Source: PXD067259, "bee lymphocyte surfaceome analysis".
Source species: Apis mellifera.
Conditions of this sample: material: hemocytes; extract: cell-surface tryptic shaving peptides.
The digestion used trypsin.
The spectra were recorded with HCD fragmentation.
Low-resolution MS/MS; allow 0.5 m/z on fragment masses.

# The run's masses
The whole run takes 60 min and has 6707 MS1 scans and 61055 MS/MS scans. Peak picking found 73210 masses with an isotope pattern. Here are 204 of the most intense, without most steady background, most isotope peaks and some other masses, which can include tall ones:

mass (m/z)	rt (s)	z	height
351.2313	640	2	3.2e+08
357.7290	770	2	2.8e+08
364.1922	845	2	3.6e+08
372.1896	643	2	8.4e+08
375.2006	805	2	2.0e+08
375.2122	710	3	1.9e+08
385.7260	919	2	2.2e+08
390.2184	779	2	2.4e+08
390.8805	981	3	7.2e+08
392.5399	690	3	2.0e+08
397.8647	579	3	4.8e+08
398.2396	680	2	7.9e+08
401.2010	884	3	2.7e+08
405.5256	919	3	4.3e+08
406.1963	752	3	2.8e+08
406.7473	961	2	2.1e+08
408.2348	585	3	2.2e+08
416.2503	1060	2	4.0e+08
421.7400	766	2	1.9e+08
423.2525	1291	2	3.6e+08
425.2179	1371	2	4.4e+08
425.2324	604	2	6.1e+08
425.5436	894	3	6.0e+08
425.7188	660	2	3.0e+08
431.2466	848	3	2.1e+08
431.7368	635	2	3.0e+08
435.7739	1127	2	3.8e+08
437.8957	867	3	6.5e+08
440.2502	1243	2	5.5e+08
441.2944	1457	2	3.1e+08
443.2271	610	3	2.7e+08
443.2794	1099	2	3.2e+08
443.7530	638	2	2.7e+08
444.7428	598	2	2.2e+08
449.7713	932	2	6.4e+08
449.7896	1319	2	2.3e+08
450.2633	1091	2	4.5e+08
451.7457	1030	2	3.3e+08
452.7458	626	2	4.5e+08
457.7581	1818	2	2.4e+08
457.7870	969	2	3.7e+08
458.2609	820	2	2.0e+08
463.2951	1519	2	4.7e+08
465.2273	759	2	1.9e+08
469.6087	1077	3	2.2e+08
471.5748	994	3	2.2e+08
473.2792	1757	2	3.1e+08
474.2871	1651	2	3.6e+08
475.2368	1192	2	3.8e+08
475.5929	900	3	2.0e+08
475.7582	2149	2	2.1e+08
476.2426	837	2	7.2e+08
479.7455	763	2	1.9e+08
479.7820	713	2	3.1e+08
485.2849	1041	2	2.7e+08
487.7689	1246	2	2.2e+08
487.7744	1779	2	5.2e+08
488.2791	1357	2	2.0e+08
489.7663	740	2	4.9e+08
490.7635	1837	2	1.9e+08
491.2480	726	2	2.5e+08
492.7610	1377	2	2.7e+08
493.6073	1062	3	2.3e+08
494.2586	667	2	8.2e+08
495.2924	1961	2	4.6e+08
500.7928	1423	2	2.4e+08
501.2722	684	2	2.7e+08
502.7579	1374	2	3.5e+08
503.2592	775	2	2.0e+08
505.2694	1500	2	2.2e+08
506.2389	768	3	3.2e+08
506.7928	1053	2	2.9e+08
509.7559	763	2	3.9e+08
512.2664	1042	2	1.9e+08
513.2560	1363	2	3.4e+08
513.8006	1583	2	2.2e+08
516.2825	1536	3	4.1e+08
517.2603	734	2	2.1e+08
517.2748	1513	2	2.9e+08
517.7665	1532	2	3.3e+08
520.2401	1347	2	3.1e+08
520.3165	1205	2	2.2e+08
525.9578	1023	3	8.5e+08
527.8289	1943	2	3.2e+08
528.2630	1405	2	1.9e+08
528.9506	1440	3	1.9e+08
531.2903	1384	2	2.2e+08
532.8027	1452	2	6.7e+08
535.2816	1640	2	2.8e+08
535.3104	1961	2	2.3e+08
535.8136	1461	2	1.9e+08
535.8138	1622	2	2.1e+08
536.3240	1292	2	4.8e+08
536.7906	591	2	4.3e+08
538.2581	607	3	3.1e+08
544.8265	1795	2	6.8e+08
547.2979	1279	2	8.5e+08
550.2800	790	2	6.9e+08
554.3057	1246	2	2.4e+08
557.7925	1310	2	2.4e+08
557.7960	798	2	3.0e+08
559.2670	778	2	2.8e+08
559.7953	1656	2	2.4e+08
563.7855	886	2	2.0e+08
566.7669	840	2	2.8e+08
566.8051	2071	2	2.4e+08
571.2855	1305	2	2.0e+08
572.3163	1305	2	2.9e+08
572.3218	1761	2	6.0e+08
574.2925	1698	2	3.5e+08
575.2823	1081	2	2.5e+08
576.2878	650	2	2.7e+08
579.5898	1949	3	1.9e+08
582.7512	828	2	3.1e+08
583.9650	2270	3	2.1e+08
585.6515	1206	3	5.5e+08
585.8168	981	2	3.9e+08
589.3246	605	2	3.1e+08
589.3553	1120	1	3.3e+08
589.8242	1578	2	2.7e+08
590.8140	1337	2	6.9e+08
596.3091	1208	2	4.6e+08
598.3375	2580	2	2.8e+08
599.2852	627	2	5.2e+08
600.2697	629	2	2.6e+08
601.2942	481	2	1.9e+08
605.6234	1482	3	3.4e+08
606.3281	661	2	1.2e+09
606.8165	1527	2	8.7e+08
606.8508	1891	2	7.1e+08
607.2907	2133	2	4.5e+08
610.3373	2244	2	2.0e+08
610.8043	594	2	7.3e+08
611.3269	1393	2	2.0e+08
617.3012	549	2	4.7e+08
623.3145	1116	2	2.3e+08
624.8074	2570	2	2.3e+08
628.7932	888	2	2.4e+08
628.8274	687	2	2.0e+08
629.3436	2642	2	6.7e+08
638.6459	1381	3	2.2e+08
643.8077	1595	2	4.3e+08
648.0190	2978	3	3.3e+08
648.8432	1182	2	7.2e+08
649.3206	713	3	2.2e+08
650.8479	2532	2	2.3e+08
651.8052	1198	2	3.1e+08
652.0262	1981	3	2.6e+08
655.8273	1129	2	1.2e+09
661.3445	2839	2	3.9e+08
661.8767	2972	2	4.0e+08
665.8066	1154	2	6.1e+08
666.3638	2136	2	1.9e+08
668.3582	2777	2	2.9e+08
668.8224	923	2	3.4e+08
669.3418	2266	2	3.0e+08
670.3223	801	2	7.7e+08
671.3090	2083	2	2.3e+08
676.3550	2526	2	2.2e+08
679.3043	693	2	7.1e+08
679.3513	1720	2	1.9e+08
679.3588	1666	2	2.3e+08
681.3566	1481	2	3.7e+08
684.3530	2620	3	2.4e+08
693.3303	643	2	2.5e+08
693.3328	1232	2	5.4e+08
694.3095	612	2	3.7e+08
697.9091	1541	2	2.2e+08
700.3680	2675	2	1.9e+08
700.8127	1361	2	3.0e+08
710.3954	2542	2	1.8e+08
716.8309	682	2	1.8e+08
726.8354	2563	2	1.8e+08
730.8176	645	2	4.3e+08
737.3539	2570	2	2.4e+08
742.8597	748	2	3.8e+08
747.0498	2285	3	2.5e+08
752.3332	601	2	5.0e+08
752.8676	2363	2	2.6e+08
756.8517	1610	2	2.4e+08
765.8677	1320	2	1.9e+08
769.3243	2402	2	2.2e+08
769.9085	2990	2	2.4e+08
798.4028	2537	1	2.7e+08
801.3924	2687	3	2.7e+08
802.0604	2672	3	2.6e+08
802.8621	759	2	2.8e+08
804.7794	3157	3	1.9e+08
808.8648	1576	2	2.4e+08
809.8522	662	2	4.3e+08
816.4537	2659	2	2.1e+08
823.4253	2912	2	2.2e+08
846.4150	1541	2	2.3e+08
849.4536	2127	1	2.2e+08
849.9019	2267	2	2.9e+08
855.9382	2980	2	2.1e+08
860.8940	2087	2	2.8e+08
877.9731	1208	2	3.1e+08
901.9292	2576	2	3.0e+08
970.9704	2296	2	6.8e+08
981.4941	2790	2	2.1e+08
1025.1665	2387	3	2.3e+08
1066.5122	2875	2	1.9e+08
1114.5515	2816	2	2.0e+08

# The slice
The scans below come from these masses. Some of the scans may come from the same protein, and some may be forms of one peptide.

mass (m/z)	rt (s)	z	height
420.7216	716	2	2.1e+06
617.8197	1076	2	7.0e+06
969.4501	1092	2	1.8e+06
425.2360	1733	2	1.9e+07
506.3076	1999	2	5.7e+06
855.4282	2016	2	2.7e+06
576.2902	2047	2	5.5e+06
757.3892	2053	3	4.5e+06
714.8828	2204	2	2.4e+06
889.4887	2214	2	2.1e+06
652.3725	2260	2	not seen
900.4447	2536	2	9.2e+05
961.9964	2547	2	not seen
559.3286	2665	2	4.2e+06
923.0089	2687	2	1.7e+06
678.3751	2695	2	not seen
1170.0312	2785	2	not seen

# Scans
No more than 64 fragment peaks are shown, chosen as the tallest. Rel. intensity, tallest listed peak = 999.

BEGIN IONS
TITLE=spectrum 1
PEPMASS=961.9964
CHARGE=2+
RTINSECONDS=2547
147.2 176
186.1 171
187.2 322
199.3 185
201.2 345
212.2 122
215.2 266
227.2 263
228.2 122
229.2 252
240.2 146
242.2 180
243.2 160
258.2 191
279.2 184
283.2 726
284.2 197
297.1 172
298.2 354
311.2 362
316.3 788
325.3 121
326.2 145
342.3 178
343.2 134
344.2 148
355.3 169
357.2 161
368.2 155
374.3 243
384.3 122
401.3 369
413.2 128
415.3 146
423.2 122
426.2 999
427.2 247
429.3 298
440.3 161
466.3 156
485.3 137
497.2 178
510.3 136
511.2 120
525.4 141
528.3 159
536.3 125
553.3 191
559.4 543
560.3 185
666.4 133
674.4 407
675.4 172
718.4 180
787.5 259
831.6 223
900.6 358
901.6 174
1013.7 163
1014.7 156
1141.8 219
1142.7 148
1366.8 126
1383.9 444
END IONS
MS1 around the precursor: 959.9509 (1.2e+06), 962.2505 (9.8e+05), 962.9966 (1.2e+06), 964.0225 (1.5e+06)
Assignment: FYDVEQGAILIDGQNIK
ID confidence: almost certain
Fragment ions: y1 = 147.2, y2-H2O = 242.2, a2 = 283.2, b2 = 311.2, y3-NH3 = 357.2, y3 = 374.3, b3 = 426.2, b3 M+1 = 427.2, y4-NH3 = 485.3, a4 = 497.2, b4 = 525.4, y5 = 559.4, y5 M+1 = 560.3, y6 = 674.4, y6 M+1 = 675.4, y7 = 787.5, y8 = 900.6, y8 M+1 = 901.6, y9 = 1013.7, y11 = 1141.8, y11 M+1 = 1142.7

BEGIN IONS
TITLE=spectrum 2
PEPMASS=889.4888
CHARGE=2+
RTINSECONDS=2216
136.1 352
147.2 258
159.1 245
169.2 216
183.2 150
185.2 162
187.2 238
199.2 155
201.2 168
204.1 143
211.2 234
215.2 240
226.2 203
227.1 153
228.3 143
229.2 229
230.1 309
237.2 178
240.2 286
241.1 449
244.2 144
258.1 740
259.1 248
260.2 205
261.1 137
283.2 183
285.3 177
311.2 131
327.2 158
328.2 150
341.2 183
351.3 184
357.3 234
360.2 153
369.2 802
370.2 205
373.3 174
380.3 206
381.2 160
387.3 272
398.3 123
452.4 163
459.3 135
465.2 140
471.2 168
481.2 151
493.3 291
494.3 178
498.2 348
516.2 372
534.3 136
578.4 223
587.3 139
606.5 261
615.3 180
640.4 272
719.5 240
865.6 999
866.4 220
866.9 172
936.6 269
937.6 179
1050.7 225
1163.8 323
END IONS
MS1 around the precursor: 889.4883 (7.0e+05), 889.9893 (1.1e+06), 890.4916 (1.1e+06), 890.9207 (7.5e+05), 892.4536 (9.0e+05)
Assignment: EEQEVINAPGAGPLIIK
ID confidence: almost certain
Fragment ions: y1 = 147.2, b2-H2O = 241.1, y2 = 260.2, b3-H2O = 369.2, y3 = 373.3, b3 = 387.3, b4-H2O = 498.2, b4 = 516.2, a5 = 587.3, b5 = 615.3, y6 = 640.4, y9 = 865.6, y10 = 936.6, y10 M+1 = 937.6, y11 = 1050.7, y12 = 1163.8

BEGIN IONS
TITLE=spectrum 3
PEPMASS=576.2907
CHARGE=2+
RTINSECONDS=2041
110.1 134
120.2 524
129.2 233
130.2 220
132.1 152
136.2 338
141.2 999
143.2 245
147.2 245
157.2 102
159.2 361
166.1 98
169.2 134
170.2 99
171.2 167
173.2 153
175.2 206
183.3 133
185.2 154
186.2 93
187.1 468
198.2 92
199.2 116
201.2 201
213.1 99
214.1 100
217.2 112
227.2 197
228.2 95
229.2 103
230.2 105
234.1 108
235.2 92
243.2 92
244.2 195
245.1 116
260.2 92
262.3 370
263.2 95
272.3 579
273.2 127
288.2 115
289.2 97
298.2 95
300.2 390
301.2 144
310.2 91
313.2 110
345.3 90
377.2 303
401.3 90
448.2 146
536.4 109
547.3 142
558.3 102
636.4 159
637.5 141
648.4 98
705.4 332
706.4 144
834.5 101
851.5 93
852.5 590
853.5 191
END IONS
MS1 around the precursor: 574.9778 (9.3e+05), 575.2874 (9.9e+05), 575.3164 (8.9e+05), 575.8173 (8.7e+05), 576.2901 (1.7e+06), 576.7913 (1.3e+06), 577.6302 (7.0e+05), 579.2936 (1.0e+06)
Assignment: LWFGTGIDDK
ID confidence: almost certain
Fragment ions: imm(F) = 120.2, y1-H2O = 129.2, y1 = 147.2, imm(W) = 159.2, y2-H2O = 244.2, y2 = 262.3, a2 = 272.3, b2 = 300.2, y3 = 377.2, y5 = 547.3, y6 = 648.4, y7 = 705.4, y7 M+1 = 706.4, y8 = 852.5, y8 M+1 = 853.5

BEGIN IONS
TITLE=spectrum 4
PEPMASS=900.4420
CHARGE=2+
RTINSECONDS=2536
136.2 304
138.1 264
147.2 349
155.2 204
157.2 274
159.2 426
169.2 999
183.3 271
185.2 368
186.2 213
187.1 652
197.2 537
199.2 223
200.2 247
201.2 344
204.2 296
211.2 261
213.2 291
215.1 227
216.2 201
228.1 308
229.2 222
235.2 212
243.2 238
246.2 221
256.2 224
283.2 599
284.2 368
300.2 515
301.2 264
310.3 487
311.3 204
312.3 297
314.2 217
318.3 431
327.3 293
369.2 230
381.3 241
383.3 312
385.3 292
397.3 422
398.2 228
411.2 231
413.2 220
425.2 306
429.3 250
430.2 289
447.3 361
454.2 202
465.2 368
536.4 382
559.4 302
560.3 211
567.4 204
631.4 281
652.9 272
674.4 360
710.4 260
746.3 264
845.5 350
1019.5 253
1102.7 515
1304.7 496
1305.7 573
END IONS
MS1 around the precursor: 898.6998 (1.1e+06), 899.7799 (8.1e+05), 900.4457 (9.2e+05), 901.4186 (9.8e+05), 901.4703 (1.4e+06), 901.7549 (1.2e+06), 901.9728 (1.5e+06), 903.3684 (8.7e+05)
Assignment: DALPVPGQFEDAIENGK
ID confidence: almost certain
Fragment ions: y1 = 147.2, a2 = 159.2, b2-H2O = 169.2, b2 = 187.1, y2 = 204.2, b3 = 300.2, y3 = 318.3, a4 = 369.2, b4 = 397.3, y4-H2O or y8-H2O 2+ = 429.3, y4-NH3 = 430.2, y4 = 447.3, y6 = 631.4, y12 2+ = 652.9, y7 = 746.3, y12 = 1304.7

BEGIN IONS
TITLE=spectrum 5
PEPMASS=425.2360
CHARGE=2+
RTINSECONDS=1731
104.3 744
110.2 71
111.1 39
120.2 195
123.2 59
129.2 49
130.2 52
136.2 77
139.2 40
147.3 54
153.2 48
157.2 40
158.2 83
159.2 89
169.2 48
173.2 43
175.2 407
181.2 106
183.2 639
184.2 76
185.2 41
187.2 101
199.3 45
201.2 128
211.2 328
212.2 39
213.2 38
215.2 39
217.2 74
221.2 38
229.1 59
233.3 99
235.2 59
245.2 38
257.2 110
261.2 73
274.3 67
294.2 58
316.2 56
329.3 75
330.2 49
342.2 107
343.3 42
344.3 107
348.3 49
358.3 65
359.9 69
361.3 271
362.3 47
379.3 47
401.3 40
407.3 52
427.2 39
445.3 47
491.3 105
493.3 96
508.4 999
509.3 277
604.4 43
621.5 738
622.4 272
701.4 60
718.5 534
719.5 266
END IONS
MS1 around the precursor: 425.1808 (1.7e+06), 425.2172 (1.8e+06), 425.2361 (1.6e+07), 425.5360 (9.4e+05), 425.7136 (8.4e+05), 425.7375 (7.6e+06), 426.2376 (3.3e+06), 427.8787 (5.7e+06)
Assignment: MPLFSVR
ID confidence: almost certain
Fragment ions: imm(F) = 120.2, y1-H2O = 157.2, y1-NH3 = 158.2, y1 = 175.2, a2 = 201.2, b2-H2O = 211.2, b2 = 229.1, y2-NH3 = 257.2, y2 = 274.3, b3 = 342.2, y3-NH3 = 344.3, y3 = 361.3, y3 M+1 = 362.3, y4-NH3 = 491.3, y4 = 508.4, y4 M+1 = 509.3, y5-NH3 = 604.4, y5 = 621.5, y5 M+1 = 622.4, y6-NH3 = 701.4, y6 = 718.5, y6 M+1 = 719.5

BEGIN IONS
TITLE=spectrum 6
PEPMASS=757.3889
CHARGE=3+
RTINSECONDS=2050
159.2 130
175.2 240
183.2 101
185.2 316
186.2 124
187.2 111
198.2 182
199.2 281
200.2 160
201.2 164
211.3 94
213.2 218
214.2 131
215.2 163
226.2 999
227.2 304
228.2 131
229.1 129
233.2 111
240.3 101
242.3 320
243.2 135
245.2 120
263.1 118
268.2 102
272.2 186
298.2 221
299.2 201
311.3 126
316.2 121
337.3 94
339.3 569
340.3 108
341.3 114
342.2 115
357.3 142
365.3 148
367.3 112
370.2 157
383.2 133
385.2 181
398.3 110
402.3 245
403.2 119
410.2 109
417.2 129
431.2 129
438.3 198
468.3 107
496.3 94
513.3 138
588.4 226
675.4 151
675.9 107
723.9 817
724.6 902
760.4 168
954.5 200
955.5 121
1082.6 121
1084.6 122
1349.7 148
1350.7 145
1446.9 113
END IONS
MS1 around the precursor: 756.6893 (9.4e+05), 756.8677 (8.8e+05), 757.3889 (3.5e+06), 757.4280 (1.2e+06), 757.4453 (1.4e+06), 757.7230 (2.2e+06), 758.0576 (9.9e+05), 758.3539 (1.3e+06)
Assignment: SAPQIVIDPPGIQGHGDADNIR
ID confidence: highly likely
Fragment ions: b2 = 159.2, y1 = 175.2, b4-NH3 = 367.3, y3-NH3 = 385.2, y3 = 402.3, y5 = 588.4, y13 2+ = 675.4, y14 2+ = 723.9, y7 = 760.4, y9 = 954.5, y9 M+1 = 955.5, y10 = 1082.6, y13 = 1349.7, y13 M+1 = 1350.7, y14 = 1446.9

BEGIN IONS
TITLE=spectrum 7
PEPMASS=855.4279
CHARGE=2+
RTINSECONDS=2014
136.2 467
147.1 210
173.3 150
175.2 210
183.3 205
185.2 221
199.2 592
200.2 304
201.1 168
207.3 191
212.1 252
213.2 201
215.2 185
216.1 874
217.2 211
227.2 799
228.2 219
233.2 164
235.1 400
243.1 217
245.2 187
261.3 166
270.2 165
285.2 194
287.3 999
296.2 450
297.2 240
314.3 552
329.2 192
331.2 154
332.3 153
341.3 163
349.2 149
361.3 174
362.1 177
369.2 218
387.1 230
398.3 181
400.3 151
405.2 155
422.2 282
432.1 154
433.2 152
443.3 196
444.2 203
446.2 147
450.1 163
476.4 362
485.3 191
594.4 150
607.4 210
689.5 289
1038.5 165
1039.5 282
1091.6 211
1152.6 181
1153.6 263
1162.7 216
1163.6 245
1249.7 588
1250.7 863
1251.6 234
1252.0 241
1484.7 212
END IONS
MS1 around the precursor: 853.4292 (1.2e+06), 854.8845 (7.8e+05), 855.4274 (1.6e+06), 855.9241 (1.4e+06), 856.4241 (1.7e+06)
Assignment: ILSFPNGYETQVGER
ID confidence: almost certain
Fragment ions: imm(Y) = 136.2, y1 = 175.2, a2 = 199.2, b2 = 227.2, b3-H2O = 296.2, b3 = 314.3, y3 = 361.3, b4-H2O or y4-NH3 = 443.3, y6 = 689.5, y9 = 1038.5, y10 = 1152.6, y11 = 1249.7, b11 = 1250.7, b11 M+1 = 1251.6

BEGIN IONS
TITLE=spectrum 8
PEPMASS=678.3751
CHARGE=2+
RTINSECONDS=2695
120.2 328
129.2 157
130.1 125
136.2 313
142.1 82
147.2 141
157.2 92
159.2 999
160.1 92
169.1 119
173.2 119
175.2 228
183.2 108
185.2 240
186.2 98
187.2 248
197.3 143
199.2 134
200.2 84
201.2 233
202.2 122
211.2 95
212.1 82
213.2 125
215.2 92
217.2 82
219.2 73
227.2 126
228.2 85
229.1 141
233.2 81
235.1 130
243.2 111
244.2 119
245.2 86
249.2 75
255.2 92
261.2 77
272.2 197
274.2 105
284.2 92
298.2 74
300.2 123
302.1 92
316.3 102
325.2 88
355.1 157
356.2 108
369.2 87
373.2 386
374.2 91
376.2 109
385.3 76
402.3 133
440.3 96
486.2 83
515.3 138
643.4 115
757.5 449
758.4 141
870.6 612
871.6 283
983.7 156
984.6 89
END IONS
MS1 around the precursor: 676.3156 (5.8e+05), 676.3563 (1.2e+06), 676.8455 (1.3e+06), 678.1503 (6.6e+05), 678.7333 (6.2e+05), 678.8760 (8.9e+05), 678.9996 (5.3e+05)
Assignment: ADWILNQLQVR
ID confidence: almost certain
Fragment ions: y1-H2O = 157.2, imm(W) = 159.2, b2-H2O = 169.1, y1 = 175.2, b2 = 187.2, y2 = 274.2, b3-H2O = 355.1, b3 = 373.2, b3 M+1 = 374.2, y3-NH3 = 385.3, y3 = 402.3, b4 = 486.2, y4 = 515.3, y5 = 643.4, y6 = 757.5, y6 M+1 = 758.4, y7 = 870.6, y7 M+1 = 871.6, y8 = 983.7, y8 M+1 = 984.6

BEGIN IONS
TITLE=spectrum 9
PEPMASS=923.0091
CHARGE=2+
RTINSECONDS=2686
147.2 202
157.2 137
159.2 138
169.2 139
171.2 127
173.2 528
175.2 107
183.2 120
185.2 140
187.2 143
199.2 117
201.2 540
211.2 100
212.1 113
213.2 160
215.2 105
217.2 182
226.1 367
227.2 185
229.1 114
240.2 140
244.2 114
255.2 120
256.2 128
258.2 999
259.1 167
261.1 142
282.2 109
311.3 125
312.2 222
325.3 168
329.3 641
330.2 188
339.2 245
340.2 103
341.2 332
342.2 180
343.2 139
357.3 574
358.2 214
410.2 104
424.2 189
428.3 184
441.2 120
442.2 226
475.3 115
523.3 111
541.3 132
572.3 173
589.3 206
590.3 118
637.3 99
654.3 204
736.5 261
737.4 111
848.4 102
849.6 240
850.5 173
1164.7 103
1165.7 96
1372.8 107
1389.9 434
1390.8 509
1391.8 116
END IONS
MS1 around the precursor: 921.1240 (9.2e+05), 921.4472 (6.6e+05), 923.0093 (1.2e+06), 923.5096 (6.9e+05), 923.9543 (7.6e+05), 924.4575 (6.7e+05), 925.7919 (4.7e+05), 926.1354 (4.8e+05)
Assignment: SIGVVPQDTVLFNNTIK
ID confidence: almost certain
Fragment ions: y1 = 147.2, a2 = 173.2, b2-H2O = 183.2, b2 = 201.2, b3-H2O = 240.2, b3 = 258.2, a4 = 329.3, b4-H2O = 339.2, b4 = 357.3, a5 = 428.3, y4 = 475.3, y5 = 589.3, y6 = 736.5, y6 M+1 = 737.4, y7 = 849.6, y10 = 1164.7, y12-NH3 = 1372.8, y12 = 1389.9

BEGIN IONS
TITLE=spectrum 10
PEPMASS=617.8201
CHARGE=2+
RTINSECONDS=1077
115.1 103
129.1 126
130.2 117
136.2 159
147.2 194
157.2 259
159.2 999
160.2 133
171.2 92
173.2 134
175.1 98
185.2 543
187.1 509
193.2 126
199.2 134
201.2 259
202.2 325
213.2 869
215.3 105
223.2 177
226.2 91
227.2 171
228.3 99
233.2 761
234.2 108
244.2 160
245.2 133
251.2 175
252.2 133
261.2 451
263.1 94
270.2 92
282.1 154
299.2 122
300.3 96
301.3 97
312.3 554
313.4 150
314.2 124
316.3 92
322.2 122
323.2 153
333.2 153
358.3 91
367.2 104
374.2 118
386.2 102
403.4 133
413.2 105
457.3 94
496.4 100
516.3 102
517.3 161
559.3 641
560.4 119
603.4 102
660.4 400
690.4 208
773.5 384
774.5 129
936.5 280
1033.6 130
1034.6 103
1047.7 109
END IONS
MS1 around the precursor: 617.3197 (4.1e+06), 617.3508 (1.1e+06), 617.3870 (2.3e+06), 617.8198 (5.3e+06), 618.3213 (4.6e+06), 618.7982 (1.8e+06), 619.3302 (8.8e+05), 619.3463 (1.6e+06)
Assignment: SNPYLTPESVK
ID confidence: almost certain
Fragment ions: y1-H2O = 129.1, imm(Y) = 136.2, y1 = 147.2, b2 = 202.2, b3-NH3 = 282.1, b3 = 299.2, y3-NH3 = 316.3, y3 = 333.2, y9 2+ = 517.3, y5 = 559.3, y5 M+1 = 560.4, y6 = 660.4, y7 = 773.5, y7 M+1 = 774.5, y8 = 936.5, y9 = 1033.6, y9 M+1 = 1034.6

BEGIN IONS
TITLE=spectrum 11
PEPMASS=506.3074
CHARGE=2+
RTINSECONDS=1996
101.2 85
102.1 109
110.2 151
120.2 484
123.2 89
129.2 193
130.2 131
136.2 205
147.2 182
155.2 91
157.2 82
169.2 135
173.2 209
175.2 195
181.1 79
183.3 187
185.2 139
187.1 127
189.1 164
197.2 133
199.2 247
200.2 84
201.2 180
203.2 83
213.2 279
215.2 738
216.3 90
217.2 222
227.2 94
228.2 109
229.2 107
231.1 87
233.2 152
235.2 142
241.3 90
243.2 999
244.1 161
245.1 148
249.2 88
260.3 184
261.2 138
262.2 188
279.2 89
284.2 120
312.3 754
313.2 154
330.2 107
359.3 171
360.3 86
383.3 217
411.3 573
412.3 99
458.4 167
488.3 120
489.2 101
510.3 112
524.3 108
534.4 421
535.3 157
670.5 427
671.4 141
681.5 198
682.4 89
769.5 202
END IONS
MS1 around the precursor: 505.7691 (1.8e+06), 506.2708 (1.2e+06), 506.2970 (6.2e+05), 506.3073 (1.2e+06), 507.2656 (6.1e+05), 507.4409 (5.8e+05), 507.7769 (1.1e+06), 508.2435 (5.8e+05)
Assignment: IEVPDVVIK
ID confidence: highly likely
Fragment ions: y1-H2O = 129.2, y1 = 147.2, a2 = 215.2, b2 = 243.2, y2 = 260.3, y3 = 359.3, y4 = 458.4, y6 = 670.5, y6 M+1 = 671.4, y7 = 769.5

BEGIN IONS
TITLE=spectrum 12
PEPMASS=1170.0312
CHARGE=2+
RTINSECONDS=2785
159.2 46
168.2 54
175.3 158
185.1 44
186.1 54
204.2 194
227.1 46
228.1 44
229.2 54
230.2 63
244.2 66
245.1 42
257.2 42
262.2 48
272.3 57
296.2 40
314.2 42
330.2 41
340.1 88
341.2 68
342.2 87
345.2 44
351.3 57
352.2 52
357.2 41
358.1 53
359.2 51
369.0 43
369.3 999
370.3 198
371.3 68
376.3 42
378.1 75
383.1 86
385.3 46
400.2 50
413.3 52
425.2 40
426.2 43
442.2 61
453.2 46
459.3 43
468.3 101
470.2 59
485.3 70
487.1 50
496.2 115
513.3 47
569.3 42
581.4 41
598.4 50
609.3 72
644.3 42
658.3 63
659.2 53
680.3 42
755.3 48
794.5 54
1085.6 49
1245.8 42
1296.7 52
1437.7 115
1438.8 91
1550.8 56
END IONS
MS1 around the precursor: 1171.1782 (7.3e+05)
Assignment: ENNFNGLIADDAEYAAFDPPR
ID confidence: highly likely
Fragment ions: y1 = 175.3, b2-NH3 = 227.1, b2 = 244.2, y2 = 272.3, a3 = 330.2, b3-H2O = 340.1, y3-H2O = 351.3, b3 = 358.1, y3 = 369.3, y3 M+1 = 370.3, b6-H2O = 658.3, y13 = 1437.7, y13 M+1 = 1438.8, y14 = 1550.8

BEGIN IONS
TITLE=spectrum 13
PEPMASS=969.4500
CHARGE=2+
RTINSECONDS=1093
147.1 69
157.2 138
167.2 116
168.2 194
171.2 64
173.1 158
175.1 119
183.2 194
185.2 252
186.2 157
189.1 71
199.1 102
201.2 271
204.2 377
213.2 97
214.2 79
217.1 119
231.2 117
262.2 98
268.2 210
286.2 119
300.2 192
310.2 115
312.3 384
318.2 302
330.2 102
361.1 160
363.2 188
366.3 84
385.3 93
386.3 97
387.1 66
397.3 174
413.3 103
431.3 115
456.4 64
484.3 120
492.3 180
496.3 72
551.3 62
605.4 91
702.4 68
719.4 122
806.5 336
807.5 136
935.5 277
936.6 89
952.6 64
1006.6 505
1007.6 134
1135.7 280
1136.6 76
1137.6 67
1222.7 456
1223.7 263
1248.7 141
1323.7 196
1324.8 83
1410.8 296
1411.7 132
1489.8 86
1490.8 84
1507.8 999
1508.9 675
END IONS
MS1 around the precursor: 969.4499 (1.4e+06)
Assignment: LSETPSTSEAESNLETSR
ID confidence: almost certain
Fragment ions: y1-H2O = 157.2, a2 = 173.1, y1 = 175.1, b2-H2O = 183.2, b2 = 201.2, y2 = 262.2, b3-H2O = 312.3, b3 = 330.2, y3 = 363.2, b4-H2O = 413.3, b4 = 431.3, y4 = 492.3, y5 = 605.4, y6-NH3 = 702.4, y6 = 719.4, y7 = 806.5, y7 M+1 = 807.5, y8 = 935.5, y8 M+1 = 936.6, y9 = 1006.6, y9 M+1 = 1007.6, y10 = 1135.7, y10 M+1 = 1136.6, y11 = 1222.7, y11 M+1 = 1223.7, y12 = 1323.7, y12 M+1 = 1324.8, y13 = 1410.8, y13 M+1 = 1411.7, y14-H2O = 1489.8, y14 = 1507.8, y14 M+1 = 1508.9

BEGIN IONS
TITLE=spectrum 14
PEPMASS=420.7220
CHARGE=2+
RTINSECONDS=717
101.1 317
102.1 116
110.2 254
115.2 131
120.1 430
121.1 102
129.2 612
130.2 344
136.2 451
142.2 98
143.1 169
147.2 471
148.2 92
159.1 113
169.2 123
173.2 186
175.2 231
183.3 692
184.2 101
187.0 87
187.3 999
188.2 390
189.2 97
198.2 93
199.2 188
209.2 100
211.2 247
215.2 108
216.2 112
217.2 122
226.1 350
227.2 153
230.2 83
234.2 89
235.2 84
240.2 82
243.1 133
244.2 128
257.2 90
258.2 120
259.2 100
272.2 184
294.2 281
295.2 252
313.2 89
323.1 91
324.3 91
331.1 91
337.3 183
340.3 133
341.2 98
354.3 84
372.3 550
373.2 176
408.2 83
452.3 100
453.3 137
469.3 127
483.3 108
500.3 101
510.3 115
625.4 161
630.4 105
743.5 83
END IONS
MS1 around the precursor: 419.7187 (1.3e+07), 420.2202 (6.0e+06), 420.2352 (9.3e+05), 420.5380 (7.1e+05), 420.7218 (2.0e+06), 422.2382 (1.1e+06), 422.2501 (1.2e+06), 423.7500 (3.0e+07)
Assignment: unidentified

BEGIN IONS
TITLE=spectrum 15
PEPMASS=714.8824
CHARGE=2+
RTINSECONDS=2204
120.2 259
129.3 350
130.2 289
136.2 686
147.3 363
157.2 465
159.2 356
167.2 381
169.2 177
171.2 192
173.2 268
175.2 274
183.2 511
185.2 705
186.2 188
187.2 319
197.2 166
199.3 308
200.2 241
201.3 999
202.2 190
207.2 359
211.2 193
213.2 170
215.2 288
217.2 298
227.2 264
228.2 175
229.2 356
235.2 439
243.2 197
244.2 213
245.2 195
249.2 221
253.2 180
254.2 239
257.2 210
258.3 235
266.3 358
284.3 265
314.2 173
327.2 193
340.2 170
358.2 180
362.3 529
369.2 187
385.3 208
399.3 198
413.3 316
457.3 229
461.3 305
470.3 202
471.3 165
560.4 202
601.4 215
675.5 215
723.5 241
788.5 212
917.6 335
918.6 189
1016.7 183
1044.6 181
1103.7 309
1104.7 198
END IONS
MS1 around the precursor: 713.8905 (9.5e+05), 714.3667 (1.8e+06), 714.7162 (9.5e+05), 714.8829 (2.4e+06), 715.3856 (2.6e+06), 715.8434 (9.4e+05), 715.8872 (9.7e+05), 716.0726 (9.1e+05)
Assignment: DLPSVELDVVSQK
ID confidence: almost certain
Fragment ions: y1-H2O = 129.3, y1 = 147.3, a2 = 201.3, b2-H2O = 211.2, b2 = 229.2, y2-H2O = 257.2, y2-NH3 = 258.3, y3 = 362.3, a4 = 385.3, b4 = 413.3, y4 = 461.3, y5 = 560.4, y6 = 675.5, y7 = 788.5, y8 = 917.6, y8 M+1 = 918.6, y9 = 1016.7, y10 = 1103.7, y10 M+1 = 1104.7

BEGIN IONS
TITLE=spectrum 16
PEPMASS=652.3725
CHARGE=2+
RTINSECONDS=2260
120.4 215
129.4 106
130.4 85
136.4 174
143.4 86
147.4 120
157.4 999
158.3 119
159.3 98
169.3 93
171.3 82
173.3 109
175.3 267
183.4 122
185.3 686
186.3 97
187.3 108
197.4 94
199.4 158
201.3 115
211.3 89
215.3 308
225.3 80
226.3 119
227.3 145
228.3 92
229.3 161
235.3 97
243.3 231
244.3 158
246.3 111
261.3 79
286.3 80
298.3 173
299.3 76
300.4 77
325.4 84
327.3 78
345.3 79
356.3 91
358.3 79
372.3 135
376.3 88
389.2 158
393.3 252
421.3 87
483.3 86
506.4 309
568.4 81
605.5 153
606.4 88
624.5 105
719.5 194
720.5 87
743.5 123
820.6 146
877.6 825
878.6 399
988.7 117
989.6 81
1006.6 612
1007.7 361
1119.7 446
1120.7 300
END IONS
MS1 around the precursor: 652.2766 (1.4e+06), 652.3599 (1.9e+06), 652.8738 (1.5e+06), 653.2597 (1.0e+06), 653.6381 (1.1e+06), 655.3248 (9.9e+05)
Assignment: AILEGTNVIFAR
ID confidence: almost certain
Fragment ions: a2 or y1-H2O = 157.4, y1 = 175.3, b2 = 185.3, y2 = 246.3, b3 = 298.3, y3-NH3 = 376.3, y3 = 393.3, y4 = 506.4, y5 = 605.5, y6 = 719.5, y6 M+1 = 720.5, y7 = 820.6, y8 = 877.6, y8 M+1 = 878.6, y9-H2O = 988.7, y9 = 1006.6, y9 M+1 = 1007.7, y10 = 1119.7, y10 M+1 = 1120.7

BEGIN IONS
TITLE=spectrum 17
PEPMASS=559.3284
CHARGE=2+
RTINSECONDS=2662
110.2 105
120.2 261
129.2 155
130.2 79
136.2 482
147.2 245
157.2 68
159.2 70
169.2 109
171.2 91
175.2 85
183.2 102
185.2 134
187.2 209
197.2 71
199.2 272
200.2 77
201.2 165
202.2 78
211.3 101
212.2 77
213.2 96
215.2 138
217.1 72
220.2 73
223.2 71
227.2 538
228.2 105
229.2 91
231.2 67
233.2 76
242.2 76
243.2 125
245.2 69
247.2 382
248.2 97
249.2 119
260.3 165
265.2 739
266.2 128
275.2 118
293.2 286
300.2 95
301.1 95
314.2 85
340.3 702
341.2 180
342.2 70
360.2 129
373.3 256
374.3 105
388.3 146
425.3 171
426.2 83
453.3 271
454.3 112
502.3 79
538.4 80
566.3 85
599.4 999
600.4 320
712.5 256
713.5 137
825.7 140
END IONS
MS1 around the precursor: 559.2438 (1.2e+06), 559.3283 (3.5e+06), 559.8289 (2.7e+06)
Assignment: EYILPELLK
ID confidence: almost certain
Fragment ions: y1-H2O = 129.2, imm(Y) = 136.2, y1 = 147.2, y2-H2O = 242.2, y2 = 260.3, a2 = 265.2, b2-H2O = 275.2, b2 = 293.2, y5 2+ = 300.2, y3 = 373.3, b3-H2O = 388.3, y5 = 599.4, y5 M+1 = 600.4, y6 = 712.5, y6 M+1 = 713.5, y7 = 825.7

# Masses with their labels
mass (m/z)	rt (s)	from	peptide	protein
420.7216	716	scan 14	unassigned	-
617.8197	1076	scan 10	SNPYLTPESVK	Constitutive coactivator of PPAR-gamma-like protein 1 (A0A7M7GS52)
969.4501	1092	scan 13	LSETPSTSEAESNLETSR	Constitutive coactivator of PPAR-gamma-like protein 1 (A0A7M7GS52)
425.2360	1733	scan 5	MPLFSVR	60S ribosomal protein L18a (A0A7M7R7I7)
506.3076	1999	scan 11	IEVPDVVIK	Constitutive coactivator of PPAR-gamma-like protein 1 (A0A7M7GS52)
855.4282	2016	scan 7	ILSFPNGYETQVGER	ATP-binding cassette sub-family B member 6 (A0A7M7G0A0)
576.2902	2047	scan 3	LWFGTGIDDK	Constitutive coactivator of PPAR-gamma-like protein 1 (A0A7M7GS52)
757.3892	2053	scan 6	SAPQIVIDPPGIQGHGDADNIR	Constitutive coactivator of PPAR-gamma-like protein 1 (A0A7M7GS52)
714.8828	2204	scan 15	DLPSVELDVVSQK	Constitutive coactivator of PPAR-gamma-like protein 1 (A0A7M7GS52)
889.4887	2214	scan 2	EEQEVINAPGAGPLIIK	ATP-binding cassette sub-family B member 6 (A0A7M7G0A0)
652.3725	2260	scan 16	AILEGTNVIFAR	Constitutive coactivator of PPAR-gamma-like protein 1 (A0A7M7GS52)
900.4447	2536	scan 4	DALPVPGQFEDAIENGK	Constitutive coactivator of PPAR-gamma-like protein 1 (A0A7M7GS52)
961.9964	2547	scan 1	FYDVEQGAILIDGQNIK	ATP-binding cassette sub-family B member 6 (A0A7M7G0A0)
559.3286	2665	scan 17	EYILPELLK	Constitutive coactivator of PPAR-gamma-like protein 1 (A0A7M7GS52)
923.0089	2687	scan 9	SIGVVPQDTVLFNNTIK	ATP-binding cassette sub-family B member 6 (A0A7M7G0A0)
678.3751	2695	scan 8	ADWILNQLQVR	Constitutive coactivator of PPAR-gamma-like protein 1 (A0A7M7GS52)
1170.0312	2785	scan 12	ENNFNGLIADDAEYAAFDPPR	Constitutive coactivator of PPAR-gamma-like protein 1 (A0A7M7GS52)

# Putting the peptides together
- Scans 1, 2, 7 and 9: 4 peptides of ATP-binding cassette sub-family B member 6 (LOC726867, A0A7M7G0A0). These scans cover residues 563-579, 632-648, 658-674 and 702-716 of its 840 residues.
- Scans 3, 4, 6, 8, 10, 11, 12, 13, 15, 16 and 17: 11 peptides of Constitutive coactivator of PPAR-gamma-like protein 1 (LOC413912, A0A7M7GS52). These scans cover residues 112-122, 182-202, 221-229, 286-298, 352-369, 394-415, 552-560, 567-577, 591-600, 757-768 and 945-961 of its 980 residues.